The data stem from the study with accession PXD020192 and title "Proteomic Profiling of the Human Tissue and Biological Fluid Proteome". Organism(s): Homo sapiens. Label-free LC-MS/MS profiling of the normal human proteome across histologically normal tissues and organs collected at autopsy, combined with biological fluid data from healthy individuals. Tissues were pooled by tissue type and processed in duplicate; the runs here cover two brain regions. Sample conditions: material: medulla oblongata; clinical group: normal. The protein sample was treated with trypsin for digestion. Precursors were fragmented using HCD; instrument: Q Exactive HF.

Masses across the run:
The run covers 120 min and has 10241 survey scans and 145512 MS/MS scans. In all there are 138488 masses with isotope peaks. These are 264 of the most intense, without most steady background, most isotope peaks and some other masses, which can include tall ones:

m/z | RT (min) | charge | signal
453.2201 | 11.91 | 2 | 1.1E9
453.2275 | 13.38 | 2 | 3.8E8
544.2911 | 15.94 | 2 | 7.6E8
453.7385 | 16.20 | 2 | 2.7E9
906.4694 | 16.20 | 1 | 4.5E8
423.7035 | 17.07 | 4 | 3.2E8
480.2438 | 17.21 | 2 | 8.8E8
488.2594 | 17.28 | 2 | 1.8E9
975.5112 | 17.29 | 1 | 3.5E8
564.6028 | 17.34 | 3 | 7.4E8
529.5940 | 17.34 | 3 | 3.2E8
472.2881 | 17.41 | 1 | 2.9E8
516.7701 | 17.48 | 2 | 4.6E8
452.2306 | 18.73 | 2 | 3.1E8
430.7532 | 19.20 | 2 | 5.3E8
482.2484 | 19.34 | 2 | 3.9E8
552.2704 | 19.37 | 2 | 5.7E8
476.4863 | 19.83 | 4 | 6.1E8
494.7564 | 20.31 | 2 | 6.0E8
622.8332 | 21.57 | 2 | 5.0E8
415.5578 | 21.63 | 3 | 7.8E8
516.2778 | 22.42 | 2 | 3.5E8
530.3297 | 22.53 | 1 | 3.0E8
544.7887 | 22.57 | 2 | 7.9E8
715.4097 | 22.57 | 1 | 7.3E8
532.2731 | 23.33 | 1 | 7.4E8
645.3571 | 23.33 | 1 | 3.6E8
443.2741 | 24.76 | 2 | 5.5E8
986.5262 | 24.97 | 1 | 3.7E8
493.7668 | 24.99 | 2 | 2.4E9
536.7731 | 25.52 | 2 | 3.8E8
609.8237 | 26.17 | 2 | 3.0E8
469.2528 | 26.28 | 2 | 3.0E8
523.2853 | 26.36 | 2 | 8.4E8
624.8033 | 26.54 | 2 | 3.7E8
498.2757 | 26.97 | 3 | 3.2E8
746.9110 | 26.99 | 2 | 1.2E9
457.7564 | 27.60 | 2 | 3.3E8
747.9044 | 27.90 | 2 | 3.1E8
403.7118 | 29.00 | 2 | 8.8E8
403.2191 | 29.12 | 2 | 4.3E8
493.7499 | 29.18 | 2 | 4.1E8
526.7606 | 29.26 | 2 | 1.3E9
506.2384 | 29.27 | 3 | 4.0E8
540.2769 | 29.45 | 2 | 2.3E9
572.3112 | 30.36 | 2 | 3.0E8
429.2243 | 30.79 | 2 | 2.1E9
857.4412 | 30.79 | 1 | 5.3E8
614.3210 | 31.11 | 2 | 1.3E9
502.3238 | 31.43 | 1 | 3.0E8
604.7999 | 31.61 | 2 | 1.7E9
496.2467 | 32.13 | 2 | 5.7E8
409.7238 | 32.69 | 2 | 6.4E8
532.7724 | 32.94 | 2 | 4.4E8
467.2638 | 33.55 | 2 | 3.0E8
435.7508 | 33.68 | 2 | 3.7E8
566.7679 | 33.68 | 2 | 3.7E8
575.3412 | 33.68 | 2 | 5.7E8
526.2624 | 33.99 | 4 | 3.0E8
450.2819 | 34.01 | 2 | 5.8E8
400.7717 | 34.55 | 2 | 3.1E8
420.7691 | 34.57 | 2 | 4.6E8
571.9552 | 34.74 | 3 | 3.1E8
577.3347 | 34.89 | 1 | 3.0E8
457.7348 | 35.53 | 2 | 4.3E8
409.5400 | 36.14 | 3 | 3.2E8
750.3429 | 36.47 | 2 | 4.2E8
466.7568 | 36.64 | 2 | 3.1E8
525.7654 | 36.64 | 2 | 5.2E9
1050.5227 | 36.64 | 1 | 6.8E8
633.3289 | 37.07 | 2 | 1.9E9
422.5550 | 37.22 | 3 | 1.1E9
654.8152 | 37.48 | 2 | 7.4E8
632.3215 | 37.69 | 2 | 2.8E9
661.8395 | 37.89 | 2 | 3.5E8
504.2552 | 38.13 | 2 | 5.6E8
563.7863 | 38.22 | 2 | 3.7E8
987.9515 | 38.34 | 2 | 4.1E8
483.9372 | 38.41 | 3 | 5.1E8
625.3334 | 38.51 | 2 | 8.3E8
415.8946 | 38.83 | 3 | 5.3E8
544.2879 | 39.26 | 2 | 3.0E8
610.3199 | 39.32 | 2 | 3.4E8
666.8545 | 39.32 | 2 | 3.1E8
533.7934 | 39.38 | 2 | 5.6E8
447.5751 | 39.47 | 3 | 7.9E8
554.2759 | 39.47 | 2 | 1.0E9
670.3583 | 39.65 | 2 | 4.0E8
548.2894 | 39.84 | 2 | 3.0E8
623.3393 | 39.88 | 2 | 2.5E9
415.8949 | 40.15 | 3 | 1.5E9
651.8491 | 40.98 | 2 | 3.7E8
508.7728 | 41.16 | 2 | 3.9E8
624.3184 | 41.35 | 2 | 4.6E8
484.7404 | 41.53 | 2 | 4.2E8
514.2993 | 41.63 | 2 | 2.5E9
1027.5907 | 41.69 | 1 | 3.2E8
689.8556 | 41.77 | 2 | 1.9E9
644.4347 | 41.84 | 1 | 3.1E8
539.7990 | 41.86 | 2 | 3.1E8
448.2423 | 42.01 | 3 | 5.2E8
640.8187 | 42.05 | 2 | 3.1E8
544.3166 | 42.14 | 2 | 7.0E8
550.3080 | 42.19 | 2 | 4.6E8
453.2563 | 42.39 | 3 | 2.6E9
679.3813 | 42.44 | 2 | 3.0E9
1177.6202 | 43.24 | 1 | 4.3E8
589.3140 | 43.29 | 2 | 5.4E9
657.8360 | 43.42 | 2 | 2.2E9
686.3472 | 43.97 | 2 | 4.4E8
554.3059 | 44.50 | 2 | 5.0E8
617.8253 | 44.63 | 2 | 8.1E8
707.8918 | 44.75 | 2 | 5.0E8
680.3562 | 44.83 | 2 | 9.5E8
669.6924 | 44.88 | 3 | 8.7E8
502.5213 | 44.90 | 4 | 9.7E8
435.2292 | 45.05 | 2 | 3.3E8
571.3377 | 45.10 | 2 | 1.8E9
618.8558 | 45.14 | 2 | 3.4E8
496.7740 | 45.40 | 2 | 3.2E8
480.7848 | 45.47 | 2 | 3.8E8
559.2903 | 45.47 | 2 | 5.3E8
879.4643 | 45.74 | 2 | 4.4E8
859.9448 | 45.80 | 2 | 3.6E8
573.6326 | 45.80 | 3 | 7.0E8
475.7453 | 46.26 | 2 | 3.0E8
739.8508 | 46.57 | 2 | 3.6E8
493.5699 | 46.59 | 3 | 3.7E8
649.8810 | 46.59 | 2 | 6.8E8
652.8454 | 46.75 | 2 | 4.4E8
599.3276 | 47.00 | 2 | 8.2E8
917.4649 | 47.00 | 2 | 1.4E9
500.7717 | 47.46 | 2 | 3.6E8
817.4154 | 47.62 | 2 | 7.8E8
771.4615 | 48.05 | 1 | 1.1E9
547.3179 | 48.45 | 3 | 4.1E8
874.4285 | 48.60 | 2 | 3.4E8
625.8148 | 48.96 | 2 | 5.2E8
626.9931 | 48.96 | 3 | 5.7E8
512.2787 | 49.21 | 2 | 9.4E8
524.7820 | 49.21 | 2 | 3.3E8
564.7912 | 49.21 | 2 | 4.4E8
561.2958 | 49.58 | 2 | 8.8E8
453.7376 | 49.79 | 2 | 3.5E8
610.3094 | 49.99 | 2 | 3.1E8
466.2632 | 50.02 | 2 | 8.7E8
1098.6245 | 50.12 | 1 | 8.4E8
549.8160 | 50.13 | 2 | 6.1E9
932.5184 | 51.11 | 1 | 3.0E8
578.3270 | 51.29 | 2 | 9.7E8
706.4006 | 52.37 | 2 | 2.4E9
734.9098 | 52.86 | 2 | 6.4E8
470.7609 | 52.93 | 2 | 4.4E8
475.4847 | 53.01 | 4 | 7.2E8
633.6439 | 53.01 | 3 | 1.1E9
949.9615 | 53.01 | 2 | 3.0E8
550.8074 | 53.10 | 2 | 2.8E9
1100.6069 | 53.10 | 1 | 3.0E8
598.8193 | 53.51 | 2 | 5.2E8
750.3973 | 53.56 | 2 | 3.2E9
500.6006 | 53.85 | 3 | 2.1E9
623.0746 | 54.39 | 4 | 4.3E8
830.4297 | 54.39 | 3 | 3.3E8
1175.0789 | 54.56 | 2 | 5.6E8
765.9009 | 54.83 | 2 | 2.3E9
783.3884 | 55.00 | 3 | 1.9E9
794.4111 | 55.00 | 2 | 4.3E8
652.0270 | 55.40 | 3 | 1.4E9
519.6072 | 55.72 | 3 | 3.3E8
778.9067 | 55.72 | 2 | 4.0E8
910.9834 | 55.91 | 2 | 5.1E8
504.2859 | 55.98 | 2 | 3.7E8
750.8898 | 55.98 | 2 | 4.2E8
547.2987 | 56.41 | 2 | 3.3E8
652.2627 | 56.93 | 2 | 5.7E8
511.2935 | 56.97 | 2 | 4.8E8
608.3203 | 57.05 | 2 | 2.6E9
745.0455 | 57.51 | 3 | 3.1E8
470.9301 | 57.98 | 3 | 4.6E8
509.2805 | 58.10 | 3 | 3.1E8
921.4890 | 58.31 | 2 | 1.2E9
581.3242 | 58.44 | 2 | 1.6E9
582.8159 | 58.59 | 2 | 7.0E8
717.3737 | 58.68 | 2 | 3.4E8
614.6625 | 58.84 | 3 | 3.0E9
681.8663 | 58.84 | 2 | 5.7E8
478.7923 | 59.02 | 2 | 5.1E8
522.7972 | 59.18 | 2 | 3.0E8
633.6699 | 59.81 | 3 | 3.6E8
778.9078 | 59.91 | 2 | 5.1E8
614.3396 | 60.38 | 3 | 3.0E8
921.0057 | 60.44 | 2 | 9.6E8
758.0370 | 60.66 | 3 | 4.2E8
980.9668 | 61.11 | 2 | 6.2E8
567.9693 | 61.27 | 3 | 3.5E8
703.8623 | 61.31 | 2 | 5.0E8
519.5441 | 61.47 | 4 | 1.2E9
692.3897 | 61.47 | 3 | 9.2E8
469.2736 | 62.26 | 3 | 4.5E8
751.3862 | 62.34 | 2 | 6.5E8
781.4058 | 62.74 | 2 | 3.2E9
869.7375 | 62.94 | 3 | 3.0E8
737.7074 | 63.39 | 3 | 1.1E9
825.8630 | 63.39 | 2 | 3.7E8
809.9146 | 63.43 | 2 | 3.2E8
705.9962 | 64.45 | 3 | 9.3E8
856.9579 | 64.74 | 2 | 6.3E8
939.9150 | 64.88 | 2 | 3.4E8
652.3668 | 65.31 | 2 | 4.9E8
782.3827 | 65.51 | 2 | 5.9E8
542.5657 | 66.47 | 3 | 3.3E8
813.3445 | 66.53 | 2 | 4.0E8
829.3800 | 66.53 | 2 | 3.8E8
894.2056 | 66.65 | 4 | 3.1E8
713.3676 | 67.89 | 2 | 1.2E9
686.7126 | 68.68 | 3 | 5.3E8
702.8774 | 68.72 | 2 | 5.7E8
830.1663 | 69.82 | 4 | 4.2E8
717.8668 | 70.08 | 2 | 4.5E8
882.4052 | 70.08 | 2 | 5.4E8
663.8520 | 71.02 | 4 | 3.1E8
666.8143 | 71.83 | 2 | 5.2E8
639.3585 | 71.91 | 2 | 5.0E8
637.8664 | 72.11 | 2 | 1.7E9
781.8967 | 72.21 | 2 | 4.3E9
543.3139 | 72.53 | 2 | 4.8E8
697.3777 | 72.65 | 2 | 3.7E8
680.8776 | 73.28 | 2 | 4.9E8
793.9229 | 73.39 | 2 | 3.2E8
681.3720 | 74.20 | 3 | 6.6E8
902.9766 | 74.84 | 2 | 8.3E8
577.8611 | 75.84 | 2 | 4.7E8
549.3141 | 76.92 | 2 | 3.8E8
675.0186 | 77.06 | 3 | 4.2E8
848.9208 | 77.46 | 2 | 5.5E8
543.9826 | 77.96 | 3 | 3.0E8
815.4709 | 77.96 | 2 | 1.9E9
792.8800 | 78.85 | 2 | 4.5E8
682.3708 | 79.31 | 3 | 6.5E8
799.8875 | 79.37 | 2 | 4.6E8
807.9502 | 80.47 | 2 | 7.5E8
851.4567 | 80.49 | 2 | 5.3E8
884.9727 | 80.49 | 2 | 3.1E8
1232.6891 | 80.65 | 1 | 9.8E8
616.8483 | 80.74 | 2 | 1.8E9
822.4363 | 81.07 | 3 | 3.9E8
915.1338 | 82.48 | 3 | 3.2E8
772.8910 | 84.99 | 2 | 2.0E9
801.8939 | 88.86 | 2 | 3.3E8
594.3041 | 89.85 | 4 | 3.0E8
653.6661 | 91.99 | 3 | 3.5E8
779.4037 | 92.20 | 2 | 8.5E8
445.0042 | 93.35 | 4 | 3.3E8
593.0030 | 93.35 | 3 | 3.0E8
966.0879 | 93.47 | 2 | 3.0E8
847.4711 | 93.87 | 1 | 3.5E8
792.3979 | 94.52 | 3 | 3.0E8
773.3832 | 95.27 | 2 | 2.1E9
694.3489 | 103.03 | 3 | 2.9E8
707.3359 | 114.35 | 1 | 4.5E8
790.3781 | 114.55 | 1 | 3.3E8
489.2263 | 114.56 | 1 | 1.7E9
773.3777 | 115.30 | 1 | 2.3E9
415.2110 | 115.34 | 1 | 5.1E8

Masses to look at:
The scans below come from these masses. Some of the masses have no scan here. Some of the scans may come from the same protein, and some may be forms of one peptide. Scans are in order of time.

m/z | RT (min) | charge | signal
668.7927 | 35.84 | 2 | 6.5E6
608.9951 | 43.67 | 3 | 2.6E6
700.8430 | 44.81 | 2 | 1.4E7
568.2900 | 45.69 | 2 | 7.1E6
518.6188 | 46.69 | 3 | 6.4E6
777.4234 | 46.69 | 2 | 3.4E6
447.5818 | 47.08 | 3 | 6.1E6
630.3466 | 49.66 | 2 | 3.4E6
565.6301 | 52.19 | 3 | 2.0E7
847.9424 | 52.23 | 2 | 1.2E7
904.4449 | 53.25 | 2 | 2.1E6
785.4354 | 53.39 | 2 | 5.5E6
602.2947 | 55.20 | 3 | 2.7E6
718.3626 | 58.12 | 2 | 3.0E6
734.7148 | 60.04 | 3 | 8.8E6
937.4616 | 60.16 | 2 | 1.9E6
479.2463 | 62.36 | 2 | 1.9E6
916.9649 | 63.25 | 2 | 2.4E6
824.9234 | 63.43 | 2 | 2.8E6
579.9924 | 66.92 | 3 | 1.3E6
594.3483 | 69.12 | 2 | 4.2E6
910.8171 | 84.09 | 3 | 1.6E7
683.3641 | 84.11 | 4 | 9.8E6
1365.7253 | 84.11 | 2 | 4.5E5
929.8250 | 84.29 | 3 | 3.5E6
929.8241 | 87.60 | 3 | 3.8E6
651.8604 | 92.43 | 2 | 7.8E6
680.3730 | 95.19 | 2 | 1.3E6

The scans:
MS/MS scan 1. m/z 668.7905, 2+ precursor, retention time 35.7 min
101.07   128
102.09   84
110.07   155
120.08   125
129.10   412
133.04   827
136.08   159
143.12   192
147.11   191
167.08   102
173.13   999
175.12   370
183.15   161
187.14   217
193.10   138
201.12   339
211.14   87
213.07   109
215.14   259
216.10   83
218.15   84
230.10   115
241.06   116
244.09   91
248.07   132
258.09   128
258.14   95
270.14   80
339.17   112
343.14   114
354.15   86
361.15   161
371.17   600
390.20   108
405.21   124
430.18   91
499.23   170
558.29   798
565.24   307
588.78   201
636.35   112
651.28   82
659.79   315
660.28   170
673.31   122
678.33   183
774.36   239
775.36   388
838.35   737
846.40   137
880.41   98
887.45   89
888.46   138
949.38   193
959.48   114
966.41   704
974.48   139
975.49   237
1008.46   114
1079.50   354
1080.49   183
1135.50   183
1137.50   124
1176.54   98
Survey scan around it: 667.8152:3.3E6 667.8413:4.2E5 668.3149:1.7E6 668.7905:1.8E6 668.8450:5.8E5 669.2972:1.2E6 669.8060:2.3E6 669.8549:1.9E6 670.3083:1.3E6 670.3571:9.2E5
Peptide call: C(+57.02)PLQC(+57.02)IC(+57.02)TER, probability 0.99
Marked peaks: 133.04 [a1], 838.35 [y6], 966.41 [y7], 371.17 [b3], 175.12 [y1], 1079.50 [y8], 659.79 [precursor-18^2], 565.24 [y4], 588.78 [y9^2], 949.38 [y7-17], 678.33 [y5], 499.23 [b4], 660.28 [precursor-17^2], 258.09 [b2], 101.07 [Imm-Q], 405.21 [y3], 230.10 [a2], 1176.54 [y9]

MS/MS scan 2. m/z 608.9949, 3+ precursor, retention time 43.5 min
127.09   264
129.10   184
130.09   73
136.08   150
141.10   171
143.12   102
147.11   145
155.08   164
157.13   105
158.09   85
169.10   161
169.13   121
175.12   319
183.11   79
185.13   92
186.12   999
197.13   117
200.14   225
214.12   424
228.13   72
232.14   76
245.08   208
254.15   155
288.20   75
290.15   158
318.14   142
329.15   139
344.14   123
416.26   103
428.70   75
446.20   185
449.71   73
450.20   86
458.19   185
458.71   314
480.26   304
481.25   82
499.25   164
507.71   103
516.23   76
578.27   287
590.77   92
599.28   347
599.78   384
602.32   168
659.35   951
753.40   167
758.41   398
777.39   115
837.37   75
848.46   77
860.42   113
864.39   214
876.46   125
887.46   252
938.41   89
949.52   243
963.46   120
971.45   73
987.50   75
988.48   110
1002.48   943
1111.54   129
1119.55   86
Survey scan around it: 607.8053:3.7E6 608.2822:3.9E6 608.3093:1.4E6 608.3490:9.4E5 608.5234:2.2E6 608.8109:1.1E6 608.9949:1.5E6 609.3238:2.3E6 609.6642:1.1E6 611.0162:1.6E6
Peptide call: RDFAVSTVPVSGPSHLR, probability 0.75
Marked peaks: 175.12 [y1], 949.52 [y9], 753.40 [y7], 876.46 [b8], 777.39 [b7], 158.09 [y1-17], 848.46 [a8], 288.20 [y2]

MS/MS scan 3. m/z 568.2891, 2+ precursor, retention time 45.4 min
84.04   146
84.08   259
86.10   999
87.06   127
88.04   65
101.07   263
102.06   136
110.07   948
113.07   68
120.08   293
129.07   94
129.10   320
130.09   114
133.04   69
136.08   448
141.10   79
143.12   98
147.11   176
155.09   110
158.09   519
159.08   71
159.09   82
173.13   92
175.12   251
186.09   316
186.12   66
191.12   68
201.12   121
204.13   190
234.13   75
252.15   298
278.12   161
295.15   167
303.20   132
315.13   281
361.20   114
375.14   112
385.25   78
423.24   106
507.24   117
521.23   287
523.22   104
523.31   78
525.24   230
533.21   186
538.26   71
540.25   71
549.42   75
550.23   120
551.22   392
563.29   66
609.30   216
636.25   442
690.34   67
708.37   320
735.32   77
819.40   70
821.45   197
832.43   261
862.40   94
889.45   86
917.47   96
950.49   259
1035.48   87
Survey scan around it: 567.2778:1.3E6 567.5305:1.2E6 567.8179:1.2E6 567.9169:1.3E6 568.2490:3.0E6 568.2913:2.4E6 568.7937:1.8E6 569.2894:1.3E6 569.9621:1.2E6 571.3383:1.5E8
Peptide call: (+57.02)-GAEIVADTFR, probability 0.70
Marked peaks: 86.10 [Imm-L/I], 158.09 [a2], 708.37 [y6], 186.09 [b2], 120.08 [Imm-F], 315.13 [b3], 950.49 [y8], 175.12 [y1], 609.30 [y5], 821.45 [y7], 84.04 [Imm-E-18], 102.06 [Imm-E], 87.06 [a1], 423.24 [y3], 538.26 [y4], 88.04 [Imm-D]

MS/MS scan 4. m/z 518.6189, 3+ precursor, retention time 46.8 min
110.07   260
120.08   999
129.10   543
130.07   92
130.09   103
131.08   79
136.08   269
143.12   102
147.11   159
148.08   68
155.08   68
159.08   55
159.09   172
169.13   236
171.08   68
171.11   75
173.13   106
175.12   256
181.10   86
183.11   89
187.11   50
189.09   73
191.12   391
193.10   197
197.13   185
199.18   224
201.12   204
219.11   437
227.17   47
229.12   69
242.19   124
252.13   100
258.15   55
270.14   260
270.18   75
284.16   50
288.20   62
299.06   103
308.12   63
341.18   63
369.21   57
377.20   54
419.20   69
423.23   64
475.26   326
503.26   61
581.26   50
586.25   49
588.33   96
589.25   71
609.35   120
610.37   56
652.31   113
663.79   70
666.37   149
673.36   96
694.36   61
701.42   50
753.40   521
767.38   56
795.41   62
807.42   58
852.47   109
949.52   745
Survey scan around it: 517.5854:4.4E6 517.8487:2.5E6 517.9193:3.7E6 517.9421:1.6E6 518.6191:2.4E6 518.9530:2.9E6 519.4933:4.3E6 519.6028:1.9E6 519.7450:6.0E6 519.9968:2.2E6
Peptide call: FAVSTVPVSGPSHLR, probability 0.99
Marked peaks: 120.08 [Imm-F], 949.52 [y9], 753.40 [y7], 219.11 [b2], 191.12 [a2], 475.26 [y9^2], 110.07 [Imm-H], 175.12 [y1], 169.13 [internal-VP-28], 201.12 [internal-TV], 197.13 [internal-VP], 666.37 [y6], 609.35 [y5], 852.47 [y8], 173.13 [internal-TV-28], 143.12 [internal-AV-28], 183.11 [internal-TV-18], 171.11 [internal-AV], 189.09 [internal-ST], 155.08 [internal-GP], 171.08 [internal-ST-18], 341.18 [internal-PVSG], 288.20 [y2], 258.15 [internal-AVS], 377.20 [y7^2], 187.11 [internal-VS], 284.16 [internal-PVS]

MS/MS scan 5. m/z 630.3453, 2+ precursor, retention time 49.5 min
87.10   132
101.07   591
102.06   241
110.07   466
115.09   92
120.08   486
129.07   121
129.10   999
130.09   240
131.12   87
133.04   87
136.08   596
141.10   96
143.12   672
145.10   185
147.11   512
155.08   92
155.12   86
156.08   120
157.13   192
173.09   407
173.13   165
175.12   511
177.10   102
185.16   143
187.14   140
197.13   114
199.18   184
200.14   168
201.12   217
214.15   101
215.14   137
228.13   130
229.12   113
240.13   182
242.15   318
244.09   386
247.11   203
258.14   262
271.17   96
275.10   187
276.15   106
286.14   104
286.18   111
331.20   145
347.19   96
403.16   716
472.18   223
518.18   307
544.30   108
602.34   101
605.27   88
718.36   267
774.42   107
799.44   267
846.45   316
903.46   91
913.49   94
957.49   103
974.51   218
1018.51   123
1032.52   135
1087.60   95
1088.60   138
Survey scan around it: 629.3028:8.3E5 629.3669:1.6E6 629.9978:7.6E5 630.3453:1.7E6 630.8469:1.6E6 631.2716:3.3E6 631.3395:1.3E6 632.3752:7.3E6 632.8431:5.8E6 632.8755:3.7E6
Peptide call: TALQKLEEAEK, probability 0.99
Marked peaks: 129.10 [y1-18], 101.07 [Imm-Q], 147.11 [y1], 173.09 [b2], 846.45 [y7], 718.36 [y6], 258.14 [y2-18], 102.06 [Imm-E], 130.09 [y1-17], 974.51 [y8], 145.10 [a2], 286.18 [b3], 544.30 [y9^2], 276.15 [y2], 957.49 [y8-17], 347.19 [y3], 1087.60 [y9], 913.49 [b8], 155.08 [b2-18], 605.27 [y5]

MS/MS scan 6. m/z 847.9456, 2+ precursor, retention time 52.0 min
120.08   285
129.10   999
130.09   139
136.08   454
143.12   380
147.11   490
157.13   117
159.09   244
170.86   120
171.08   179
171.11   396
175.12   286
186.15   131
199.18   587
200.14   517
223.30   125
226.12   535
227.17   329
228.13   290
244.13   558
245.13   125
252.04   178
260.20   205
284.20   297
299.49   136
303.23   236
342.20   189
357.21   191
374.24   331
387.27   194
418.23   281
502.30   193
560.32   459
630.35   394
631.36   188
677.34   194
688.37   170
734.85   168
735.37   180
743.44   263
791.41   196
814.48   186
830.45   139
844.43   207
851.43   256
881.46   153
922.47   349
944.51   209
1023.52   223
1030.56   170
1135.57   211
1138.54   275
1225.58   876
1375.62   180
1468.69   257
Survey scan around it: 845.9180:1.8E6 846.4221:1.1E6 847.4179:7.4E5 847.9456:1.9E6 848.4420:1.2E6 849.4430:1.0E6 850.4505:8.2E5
Peptide call: LLDKSDTAYQWNLK, probability 0.99
Marked peaks: 129.10 [y1-18], 1225.58 [y10], 199.18 [a2], 244.13 [internal-DK], 200.14 [internal-NL-28], 147.11 [y1], 560.32 [y4], 136.08 [Imm-Y], 922.47 [y7], 374.24 [y3], 227.17 [b2], 228.13 [internal-NL], 1138.54 [y9], 1468.69 [y12], 851.43 [y6], 159.09 [Imm-W], 1023.52 [y8], 844.43 [b8], 260.20 [y2], 677.34 [y11^2], 357.21 [y3-17], 342.20 [b3], 688.37 [y5], 734.85 [y12^2], 130.09 [y1-17]

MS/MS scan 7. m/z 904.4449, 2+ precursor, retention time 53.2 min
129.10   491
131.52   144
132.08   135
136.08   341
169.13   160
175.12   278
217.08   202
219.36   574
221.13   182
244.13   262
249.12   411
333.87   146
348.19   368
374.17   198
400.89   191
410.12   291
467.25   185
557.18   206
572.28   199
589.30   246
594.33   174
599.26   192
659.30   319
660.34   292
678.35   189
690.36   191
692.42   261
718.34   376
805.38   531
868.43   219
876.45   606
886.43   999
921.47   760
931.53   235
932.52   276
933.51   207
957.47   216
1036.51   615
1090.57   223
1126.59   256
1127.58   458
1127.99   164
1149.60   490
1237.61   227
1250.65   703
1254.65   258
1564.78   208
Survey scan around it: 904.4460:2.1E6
Peptide call: KDENATLDGGDVLFTGR, probability 0.90
Marked peaks: 921.47 [y9], 1250.65 [y12], 1036.51 [y10], 1149.60 [y11], 659.30 [b6], 175.12 [y1], 244.13 [b2], 692.42 [y6], 1564.78 [y15]

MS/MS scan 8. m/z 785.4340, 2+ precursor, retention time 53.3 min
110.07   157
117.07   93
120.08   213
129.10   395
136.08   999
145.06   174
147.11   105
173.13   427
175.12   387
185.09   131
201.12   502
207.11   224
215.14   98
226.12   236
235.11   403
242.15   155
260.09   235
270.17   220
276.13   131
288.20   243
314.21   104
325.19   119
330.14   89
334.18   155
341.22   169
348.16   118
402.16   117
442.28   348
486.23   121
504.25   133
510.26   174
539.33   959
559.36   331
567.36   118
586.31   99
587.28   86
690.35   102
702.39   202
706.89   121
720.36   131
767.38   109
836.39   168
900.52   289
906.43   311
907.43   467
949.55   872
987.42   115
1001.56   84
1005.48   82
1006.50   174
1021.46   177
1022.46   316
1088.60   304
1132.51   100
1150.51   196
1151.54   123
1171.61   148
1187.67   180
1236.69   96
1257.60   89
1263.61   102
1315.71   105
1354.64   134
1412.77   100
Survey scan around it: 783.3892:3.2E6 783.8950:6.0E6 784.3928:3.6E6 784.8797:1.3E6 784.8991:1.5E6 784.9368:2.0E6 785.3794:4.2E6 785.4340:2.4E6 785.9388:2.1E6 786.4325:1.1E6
Peptide call: YAVSTVPVADGLHLK, probability 0.65
Marked peaks: 136.08 [Imm-Y], 949.55 [y9], 235.11 [b2], 129.10 [y1-18], 207.11 [a2], 110.07 [Imm-H], 334.18 [b3], 504.25 [b5-18], 567.36 [y5], 147.11 [y1], 1236.69 [y12]

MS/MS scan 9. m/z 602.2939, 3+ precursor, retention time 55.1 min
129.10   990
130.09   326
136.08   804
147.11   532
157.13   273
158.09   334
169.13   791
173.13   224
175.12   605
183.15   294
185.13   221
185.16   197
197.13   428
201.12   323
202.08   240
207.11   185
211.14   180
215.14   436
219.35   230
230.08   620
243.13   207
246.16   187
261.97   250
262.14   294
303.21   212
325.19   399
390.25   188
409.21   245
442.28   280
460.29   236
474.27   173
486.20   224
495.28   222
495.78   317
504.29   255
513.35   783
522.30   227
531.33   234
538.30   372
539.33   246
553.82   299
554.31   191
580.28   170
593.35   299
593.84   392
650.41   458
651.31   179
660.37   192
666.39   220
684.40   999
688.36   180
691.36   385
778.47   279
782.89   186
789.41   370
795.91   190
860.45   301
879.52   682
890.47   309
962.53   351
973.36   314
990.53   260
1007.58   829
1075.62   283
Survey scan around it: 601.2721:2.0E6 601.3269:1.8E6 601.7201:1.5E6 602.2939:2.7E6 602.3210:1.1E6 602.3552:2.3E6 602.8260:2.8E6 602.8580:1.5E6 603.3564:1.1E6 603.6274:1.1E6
Peptide call: (+57.02)-GPDGLTAFEATDNQAIK, probability 0.30
Marked peaks: 129.10 [y1-18], 147.11 [y1], 789.41 [y7], 130.09 [y1-17], 860.45 [y8], 688.36 [y6], 651.31 [b7-18], 580.28 [b6-18]

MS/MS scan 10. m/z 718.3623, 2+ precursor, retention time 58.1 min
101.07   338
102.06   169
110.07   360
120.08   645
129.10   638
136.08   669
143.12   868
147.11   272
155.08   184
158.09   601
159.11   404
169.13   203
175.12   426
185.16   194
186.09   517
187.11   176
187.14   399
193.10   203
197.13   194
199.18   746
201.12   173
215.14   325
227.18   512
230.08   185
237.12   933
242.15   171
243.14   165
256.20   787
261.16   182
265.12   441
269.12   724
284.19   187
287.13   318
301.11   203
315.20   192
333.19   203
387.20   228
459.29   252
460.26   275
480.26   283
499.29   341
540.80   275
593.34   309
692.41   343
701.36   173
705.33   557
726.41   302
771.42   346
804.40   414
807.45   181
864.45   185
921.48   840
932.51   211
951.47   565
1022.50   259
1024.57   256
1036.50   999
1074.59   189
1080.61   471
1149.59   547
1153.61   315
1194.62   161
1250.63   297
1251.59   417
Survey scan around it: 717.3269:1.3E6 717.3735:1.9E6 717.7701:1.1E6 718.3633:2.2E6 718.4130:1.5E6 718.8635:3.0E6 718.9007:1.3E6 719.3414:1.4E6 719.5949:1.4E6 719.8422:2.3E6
Compared with scan 7, this peptide measures about 372.17 Da lighter. Shared peaks include that scan's y1, y6, y9, y10, y11 and y12. Moved by the same mass: scan 7's b6 to 287.13 (b3 here).
Peptide call: NATLDGGDVLFTGR, probability 0.99
Marked peaks: 1036.50 [y10], 921.48 [y9], 269.12 [b3-18], 120.08 [Imm-F], 158.09 [a2], 1149.59 [y11], 186.09 [b2], 175.12 [y1], 692.41 [y6], 287.13 [b3], 593.34 [y5], 1250.63 [y12], 480.26 [y4], 333.19 [y3], 864.45 [y8], 230.08 [internal-DGG], 807.45 [y7]

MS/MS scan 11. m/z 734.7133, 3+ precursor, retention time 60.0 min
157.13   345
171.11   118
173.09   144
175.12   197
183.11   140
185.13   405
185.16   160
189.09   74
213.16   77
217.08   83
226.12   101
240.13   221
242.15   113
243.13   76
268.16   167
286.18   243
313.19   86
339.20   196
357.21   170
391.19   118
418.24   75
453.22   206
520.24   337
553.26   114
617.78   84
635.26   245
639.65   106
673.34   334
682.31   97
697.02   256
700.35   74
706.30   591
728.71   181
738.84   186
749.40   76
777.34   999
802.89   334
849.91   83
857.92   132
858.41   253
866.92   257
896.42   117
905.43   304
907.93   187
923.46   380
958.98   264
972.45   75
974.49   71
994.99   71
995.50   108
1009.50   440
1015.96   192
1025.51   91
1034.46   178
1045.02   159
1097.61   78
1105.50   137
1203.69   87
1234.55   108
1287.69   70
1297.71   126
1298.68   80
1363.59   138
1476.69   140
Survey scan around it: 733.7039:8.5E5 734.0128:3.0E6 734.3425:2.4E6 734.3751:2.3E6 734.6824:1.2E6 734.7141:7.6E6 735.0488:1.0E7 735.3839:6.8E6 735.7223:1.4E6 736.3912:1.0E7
Peptide call: LATALQKLEEAEKAADESER, probability 0.99
Marked peaks: 777.34 [y7], 706.30 [y6], 1009.50 [y18^2], 185.13 [b2], 923.46 [y16^2], 157.13 [a2], 520.24 [y4], 802.89 [y14^2], 673.34 [y18^3], 905.43 [y8], 958.98 [y17^2], 866.92 [y15^2], 697.02 [y19^3], 858.41 [y15-17^2], 635.26 [y5], 286.18 [b3], 453.22 [y8^2], 175.12 [y1], 339.20 [b4-18], 738.84 [y13^2], 728.71 [precursor-18^3], 1034.46 [y9], 357.21 [b4], 268.16 [b3-18], 1045.02 [y19^2], 173.09 [internal-AT], 1476.69 [y13], 1363.59 [y12], 1105.50 [y10], 857.92 [y15-18^2], 1297.71 [b12], 391.19 [y3], 553.26 [y10^2], 242.15 [internal-LQ], 1234.55 [y11], 639.65 [y17^3], 313.19 [internal-ALQ], 617.78 [y11^2], 217.08 [internal-ES], 1097.61 [b10], 243.13 [internal-LE], 189.09 [internal-ES-28]

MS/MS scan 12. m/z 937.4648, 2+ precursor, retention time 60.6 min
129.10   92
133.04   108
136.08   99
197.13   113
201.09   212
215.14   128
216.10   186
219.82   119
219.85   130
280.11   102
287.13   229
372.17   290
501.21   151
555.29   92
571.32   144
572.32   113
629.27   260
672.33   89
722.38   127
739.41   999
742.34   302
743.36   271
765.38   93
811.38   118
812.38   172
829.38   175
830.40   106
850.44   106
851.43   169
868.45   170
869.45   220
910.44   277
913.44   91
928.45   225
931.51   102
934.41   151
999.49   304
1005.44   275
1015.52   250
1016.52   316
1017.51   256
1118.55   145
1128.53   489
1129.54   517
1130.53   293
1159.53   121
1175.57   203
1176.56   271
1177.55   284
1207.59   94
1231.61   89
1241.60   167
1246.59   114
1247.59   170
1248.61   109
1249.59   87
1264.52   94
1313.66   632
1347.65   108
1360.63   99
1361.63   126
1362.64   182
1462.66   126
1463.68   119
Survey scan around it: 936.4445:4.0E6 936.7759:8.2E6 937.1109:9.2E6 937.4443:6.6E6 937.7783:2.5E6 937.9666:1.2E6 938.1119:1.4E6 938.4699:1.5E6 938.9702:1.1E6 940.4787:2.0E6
Peptide call: VSQAAADLLAYC(+57.02)EAHVR, probability 0.90
Marked peaks: 1005.44 [y8], 928.45 [precursor-18^2], 869.45 [b9], 1247.59 [b12-17 M+1], 934.41 [y7], 1118.55 [y9], 1463.68 [b14], 1246.59 [b12-17], 133.04 [Imm-C(cam)], 136.08 [Imm-Y], 1231.61 [y10]

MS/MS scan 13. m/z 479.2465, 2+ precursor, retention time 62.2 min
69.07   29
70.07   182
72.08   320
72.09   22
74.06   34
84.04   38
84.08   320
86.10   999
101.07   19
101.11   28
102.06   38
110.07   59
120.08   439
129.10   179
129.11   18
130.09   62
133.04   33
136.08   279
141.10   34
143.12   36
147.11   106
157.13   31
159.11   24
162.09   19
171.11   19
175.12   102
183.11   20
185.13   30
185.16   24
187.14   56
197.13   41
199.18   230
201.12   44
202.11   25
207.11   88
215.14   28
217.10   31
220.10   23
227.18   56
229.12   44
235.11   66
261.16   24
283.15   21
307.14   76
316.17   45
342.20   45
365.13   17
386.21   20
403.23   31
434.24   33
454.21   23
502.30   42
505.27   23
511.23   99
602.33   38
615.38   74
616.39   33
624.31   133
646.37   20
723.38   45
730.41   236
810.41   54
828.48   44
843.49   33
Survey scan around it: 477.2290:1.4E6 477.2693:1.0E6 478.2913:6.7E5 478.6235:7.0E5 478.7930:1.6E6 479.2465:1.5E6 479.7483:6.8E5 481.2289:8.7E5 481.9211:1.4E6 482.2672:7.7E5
Peptide call: FSVLGFC(+57.02)K, probability 0.99
Marked peaks: 86.10 [Imm-L/I], 120.08 [Imm-F], 72.08 [Imm-V], 84.08 [Imm-K-17], 129.10 [y1-18], 624.31 [y5], 147.11 [y1], 511.23 [y4], 207.11 [a2], 307.14 [y2], 235.11 [b2], 130.09 [y1-17], 810.41 [y7], 723.38 [y6], 316.17 [b3-18], 143.12 [internal-LG-28], 133.04 [Imm-C(cam)], 217.10 [b2-18], 101.11 [Imm-K], 454.21 [y3], 171.11 [internal-LG], 365.13 [internal-GFC(+57.02)]

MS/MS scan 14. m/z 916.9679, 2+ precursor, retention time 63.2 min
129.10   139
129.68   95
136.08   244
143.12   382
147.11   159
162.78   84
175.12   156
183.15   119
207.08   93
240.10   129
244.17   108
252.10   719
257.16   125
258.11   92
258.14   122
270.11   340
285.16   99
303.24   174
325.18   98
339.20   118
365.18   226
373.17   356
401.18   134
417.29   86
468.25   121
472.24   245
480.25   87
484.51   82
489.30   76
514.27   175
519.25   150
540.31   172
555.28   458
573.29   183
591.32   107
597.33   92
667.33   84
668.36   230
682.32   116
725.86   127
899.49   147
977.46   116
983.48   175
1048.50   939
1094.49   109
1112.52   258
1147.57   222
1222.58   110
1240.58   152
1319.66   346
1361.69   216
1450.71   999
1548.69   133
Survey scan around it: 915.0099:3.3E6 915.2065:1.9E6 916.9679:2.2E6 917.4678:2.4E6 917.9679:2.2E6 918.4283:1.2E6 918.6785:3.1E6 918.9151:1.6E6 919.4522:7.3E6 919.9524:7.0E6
Peptide call: (+57.02)-LSDVTLVPVSC(+57.02)SELEK, probability 0.40
Marked peaks: 1048.50 [y9], 555.28 [b5-18], 143.12 [a1], 373.17 [b3], 472.24 [b4], 668.36 [b6-18], 1147.57 [y10], 1361.69 [y12], 573.29 [b5], 147.11 [y1], 129.10 [y1-18], 258.14 [b2]

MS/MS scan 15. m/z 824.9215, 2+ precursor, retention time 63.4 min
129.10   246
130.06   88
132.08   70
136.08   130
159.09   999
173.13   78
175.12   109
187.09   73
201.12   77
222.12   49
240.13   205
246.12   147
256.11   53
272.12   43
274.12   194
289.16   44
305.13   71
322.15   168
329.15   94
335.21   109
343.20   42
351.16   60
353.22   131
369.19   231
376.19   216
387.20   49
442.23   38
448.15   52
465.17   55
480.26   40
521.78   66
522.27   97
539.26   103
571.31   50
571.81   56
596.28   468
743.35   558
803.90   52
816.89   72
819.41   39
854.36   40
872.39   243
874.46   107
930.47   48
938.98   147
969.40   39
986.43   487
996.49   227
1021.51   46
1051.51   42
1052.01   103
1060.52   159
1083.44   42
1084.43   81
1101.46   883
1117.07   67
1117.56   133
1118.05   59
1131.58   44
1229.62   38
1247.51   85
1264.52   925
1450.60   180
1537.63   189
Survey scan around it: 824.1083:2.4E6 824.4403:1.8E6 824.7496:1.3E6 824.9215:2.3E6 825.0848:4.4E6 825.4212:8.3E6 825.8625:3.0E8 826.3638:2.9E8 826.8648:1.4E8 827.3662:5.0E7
Peptide call: unassigned

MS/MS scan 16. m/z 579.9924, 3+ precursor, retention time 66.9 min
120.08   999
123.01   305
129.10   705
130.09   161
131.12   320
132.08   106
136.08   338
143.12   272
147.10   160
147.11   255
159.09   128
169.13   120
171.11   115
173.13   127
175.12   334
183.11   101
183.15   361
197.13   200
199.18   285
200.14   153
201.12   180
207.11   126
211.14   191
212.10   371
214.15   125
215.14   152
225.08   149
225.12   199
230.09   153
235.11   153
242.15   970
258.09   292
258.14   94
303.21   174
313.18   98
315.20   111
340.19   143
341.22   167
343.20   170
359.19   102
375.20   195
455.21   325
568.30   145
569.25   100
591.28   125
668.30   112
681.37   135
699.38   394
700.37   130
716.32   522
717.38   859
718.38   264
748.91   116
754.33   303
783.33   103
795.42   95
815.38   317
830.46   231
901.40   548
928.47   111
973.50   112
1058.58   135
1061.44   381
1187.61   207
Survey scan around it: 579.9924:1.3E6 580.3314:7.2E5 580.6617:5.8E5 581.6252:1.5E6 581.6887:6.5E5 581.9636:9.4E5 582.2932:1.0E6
Peptide call: IQVPIEDILPSKEEK, probability 0.99
Marked peaks: 242.15 [b2], 717.38 [y6], 129.10 [y1-18], 699.38 [y12^2], 455.21 [internal-PIED], 147.11 [y1], 830.46 [y7], 1187.61 [y10], 225.12 [b2-17], 341.22 [b3], 130.09 [y1-17], 568.30 [internal-PIEDI], 340.19 [internal-PIE], 1058.58 [y9], 214.15 [a2], 748.91 [y13^2], 359.19 [y6^2], 313.18 [internal-PSK], 795.42 [b7], 258.14 [y2-18]

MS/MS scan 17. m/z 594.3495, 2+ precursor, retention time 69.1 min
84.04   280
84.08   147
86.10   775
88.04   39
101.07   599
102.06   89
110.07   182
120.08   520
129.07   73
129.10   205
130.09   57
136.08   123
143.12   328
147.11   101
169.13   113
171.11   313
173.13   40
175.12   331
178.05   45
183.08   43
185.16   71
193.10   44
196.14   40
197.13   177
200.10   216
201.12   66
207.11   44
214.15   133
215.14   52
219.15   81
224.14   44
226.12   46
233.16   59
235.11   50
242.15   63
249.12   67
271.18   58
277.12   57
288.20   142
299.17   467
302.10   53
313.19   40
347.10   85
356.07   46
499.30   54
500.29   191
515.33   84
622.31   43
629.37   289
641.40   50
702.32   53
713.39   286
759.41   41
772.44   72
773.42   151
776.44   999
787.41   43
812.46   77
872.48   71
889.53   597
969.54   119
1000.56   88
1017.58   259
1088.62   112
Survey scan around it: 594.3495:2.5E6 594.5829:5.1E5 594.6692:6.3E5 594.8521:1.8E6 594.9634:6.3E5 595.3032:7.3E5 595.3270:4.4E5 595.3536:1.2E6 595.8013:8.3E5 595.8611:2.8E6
Peptide call: VAQIFNNILR, probability 0.99
Marked peaks: 776.44 [y6], 86.10 [Imm-L/I], 101.07 [Imm-Q], 889.53 [y7], 120.08 [Imm-F], 299.17 [b3], 175.12 [y1], 143.12 [a2], 171.11 [b2], 629.37 [y5], 84.04 [Imm-Q-17], 1017.58 [y8], 200.10 [internal-AQ], 288.20 [y2], 214.15 [internal-QI-28], 1088.62 [y9], 1000.56 [y8-17], 515.33 [y4], 242.15 [internal-QI], 271.18 [a3], 787.41 [b7], 759.41 [y6-17], 313.19 [internal-AQI]

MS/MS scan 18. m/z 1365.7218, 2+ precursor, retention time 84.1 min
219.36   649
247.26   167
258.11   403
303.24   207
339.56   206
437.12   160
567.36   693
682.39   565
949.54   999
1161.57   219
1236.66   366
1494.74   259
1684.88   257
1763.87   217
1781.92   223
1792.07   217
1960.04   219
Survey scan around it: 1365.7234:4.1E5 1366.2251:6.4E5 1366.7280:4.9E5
Peptide call: GAEILADTFKDYAVSTVPVADGLHLK, probability 0.90
Marked peaks: 949.54 [y9], 567.36 [y5], 682.39 [y6], 258.11 [b3], 1494.74 [b14], 1684.88 [y16], 1161.57 [b11], 1960.04 [y18], 1763.87 [b17-18]

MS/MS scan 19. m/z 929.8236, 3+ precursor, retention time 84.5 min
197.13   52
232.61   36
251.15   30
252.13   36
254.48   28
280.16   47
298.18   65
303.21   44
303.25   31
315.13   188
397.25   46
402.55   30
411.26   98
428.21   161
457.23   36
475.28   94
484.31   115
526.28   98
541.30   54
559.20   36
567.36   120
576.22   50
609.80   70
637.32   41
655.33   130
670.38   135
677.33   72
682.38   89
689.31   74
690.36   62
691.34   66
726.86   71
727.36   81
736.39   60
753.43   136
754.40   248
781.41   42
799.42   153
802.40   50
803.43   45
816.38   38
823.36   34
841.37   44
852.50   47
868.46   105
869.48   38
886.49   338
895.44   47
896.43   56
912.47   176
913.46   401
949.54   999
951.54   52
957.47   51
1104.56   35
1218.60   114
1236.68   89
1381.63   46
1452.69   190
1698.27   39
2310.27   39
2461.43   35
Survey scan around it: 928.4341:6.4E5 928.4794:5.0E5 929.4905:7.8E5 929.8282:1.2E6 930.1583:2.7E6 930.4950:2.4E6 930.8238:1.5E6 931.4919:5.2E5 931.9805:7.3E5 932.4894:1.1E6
Against scan 18, this peptide measures about 57.02 Da heavier. Shared peaks include that scan's y5, y6 and y9. Shifted by that mass: scan 18's b3 to 315.13, b11 to 1218.60.
Peptide call: (+57.02)-GAEILADTFKDYAVSTVPVADGLHLK, probability 0.60; or GAE(+57.02)ILADTFKDYAVSTVPVADGLHLK, probability 0.10
Marked peaks under the best match: 949.54 [y9], 1452.69 [b13], 315.13 [b3], 428.21 [b4], 753.43 [y7], 567.36 [y5], 1218.60 [b11], 475.28 [y9^2], 1236.68 [y12], 682.38 [y6], 727.36 [b7], 726.86 [b13^2], 609.80 [b11^2], 691.34 [b12^2], 298.18 [internal-TVP], 736.39 [y7-17], 541.30 [b5], 197.13 [internal-VP], 957.47 [b9-18], 280.16 [internal-TVP-18], 852.50 [y8], 397.25 [y3], 251.15 [internal-LH]

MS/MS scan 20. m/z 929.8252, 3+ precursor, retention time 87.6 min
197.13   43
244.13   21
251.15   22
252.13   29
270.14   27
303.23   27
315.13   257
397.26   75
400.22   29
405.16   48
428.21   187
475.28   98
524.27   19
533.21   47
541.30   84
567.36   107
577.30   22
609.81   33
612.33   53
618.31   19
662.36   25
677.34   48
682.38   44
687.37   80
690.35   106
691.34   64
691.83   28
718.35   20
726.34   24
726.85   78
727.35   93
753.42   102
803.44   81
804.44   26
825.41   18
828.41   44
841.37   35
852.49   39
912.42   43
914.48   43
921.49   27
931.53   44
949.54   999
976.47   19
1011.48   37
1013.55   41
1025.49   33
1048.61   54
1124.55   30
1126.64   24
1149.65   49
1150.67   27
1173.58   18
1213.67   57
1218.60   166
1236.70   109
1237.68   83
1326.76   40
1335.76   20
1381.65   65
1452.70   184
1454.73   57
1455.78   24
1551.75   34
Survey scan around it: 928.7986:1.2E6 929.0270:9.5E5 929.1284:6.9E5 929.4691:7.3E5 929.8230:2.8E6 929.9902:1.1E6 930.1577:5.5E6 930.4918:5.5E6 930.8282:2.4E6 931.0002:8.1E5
Against scan 18, the neutral mass is about 57.02 Da heavier. The peaks in common include scan 18's y5, y6 and y9. Moved by the same mass: scan 18's b3 to 315.13, b11 to 1218.60, b14 to 1551.75.
Peptide call: (+57.02)-GAEILADTFKDYAVSTVPVADGLHLK, probability 0.70
Marked peaks: 949.54 [y9], 315.13 [b3], 428.21 [b4], 1452.70 [b13], 1218.60 [b11], 1236.70 [y12], 567.36 [y5], 753.42 [y7], 475.28 [y9^2], 727.35 [b7], 541.30 [b5], 726.85 [b13^2], 397.26 [y3], 1381.65 [b12], 691.34 [b12^2], 1048.61 [y10], 612.33 [b6], 1149.65 [y11], 682.38 [y6], 931.53 [y9-18], 828.41 [b8], 197.13 [internal-VP], 852.49 [y8], 1551.75 [b14], 609.81 [b11^2], 400.22 [a4], 251.15 [internal-LH], 244.13 [internal-KD], 1335.76 [y13], 718.35 [b13-17^2]

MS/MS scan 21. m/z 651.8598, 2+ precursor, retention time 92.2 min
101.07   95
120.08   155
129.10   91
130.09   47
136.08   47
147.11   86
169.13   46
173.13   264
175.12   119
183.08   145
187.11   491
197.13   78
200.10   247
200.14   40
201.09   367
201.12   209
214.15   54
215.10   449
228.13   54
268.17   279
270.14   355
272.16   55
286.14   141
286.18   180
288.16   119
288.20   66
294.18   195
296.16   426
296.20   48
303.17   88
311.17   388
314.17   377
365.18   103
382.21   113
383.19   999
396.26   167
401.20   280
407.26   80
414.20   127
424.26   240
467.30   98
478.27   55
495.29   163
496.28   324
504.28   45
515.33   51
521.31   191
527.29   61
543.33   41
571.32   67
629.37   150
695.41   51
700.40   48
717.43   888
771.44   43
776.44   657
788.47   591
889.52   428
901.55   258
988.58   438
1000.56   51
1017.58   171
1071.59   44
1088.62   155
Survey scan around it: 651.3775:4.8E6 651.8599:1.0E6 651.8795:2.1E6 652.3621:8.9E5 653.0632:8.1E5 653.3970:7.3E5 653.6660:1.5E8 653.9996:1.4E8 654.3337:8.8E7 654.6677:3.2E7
Compared with scan 17, this peptide measures about 115.02 Da heavier. Recurring here: scan 17's y1, y2, y4, y5, y6, y7, y8 and y9. Moved by the same mass: that scan's b2 to 286.14 (b3 here), b3 to 414.20 (b4 here).
Peptide call: DVAQIFNNILR, probability 0.99
Marked peaks: 776.44 [y6], 187.11 [a2], 215.10 [b2], 889.52 [y7], 1017.58 [y8], 120.08 [Imm-F], 1088.62 [y9], 629.37 [y5], 286.14 [b3], 414.20 [b4], 175.12 [y1], 101.07 [Imm-Q], 288.20 [y2], 515.33 [y4], 1000.56 [y8-17], 1071.59 [y9-17]

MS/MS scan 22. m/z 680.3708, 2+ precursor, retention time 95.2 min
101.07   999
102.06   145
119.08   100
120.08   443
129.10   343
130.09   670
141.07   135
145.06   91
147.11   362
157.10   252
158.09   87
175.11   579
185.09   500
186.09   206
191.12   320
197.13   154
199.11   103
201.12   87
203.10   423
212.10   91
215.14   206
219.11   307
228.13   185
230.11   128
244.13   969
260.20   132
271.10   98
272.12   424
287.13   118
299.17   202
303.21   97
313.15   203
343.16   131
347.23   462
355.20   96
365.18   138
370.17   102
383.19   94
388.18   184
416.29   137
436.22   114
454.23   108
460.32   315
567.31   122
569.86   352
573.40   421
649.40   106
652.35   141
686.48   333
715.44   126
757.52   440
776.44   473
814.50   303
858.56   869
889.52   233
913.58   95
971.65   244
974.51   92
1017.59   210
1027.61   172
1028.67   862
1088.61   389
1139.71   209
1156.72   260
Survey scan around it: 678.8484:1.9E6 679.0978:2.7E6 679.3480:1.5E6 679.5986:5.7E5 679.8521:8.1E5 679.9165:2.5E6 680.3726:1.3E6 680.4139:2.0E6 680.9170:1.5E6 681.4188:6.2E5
Peptide call: (+57.02)-DVAQIFNNILR, probability 0.25; or D(+57.02)VAQIFNNILR, probability 0.05
Marked peaks under the best match: 101.07 [Imm-Q], 244.13 [a2], 776.44 [y6], 120.08 [Imm-F], 272.12 [b2], 1088.61 [y9], 889.52 [y7], 1017.59 [y8], 343.16 [b3], 145.06 [a1], 158.09 [y1-17]

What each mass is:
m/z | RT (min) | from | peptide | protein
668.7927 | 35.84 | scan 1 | C(+57.02)PLQC(+57.02)IC(+57.02)TER | OMG
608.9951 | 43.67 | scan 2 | RDFAVSTVPVSGPSHLR (uncertain) | DDAH2, if the peptide is right
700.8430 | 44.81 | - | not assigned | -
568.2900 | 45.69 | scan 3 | (+57.02)-GAEIVADTFR (uncertain) | DDAH2, if the peptide is right
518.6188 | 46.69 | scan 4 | FAVSTVPVSGPSHLR | DDAH2
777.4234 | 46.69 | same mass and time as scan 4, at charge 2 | FAVSTVPVSGPSHLR | DDAH2
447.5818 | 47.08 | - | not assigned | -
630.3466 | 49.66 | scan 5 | TALQKLEEAEK | TPM4 (or a close relative)
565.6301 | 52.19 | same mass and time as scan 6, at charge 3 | LLDKSDTAYQWNLK | OMG
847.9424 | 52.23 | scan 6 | LLDKSDTAYQWNLK | OMG
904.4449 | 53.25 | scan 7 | KDENATLDGGDVLFTGR | DDAH1
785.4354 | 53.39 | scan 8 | YAVSTVPVADGLHLK (uncertain) | DDAH1, if the peptide is right
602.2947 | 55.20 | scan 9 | (+57.02)-GPDGLTAFEATDNQAIK (only a guess) | MTPN, if the peptide is right
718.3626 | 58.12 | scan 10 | NATLDGGDVLFTGR | DDAH1
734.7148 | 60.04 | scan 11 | LATALQKLEEAEKAADESER | TPM4 (or a close relative)
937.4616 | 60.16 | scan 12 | VSQAAADLLAYC(+57.02)EAHVR | GNG4
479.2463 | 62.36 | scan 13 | FSVLGFC(+57.02)K | XRCC5
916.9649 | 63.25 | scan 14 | (+57.02)-LSDVTLVPVSC(+57.02)SELEK (only a guess) | DDAH2, if the peptide is right
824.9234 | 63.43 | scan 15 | not assigned | -
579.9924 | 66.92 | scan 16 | IQVPIEDILPSKEEK | NCOA7
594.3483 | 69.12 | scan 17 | VAQIFNNILR | CAB39
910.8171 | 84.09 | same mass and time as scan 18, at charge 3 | GAEILADTFKDYAVSTVPVADGLHLK | DDAH1
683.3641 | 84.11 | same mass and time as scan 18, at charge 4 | GAEILADTFKDYAVSTVPVADGLHLK | DDAH1
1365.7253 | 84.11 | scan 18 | GAEILADTFKDYAVSTVPVADGLHLK | DDAH1
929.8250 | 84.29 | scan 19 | (+57.02)-GAEILADTFKDYAVSTVPVADGLHLK (uncertain) | DDAH1, if the peptide is right
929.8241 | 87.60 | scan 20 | (+57.02)-GAEILADTFKDYAVSTVPVADGLHLK (uncertain) | DDAH1, if the peptide is right
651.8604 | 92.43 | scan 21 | DVAQIFNNILR | CAB39
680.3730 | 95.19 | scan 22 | (+57.02)-DVAQIFNNILR (only a guess) | CAB39, if the peptide is right

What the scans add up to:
- Scans 1 and 6: 2 peptides of Oligodendrocyte-myelin glycoprotein (OMG, P23515). These scans cover residues 26-35 and 113-126 of its 440 residues.
- Scans 5 and 11: 2 peptides of Tropomyosin alpha-4 chain (TPM4, P67936). These scans cover residues 70-89 of its 248 residues. Each could also come from a close relative.
- Scans 7, 10 and 18: 3 peptides of N(G),N(G)-dimethylarginine dimethylaminohydrolase 1 (DDAH1, O94760). These scans cover residues 120-136 and 150-175 of its 285 residues. Scans 8, 19 and 20 may belong here too.
- Scans 17 and 21: 2 peptides of Calcium-binding protein 39 (CAB39, Q9Y376). These scans cover residues 97-107 of its 341 residues. Scan 22 may belong here too.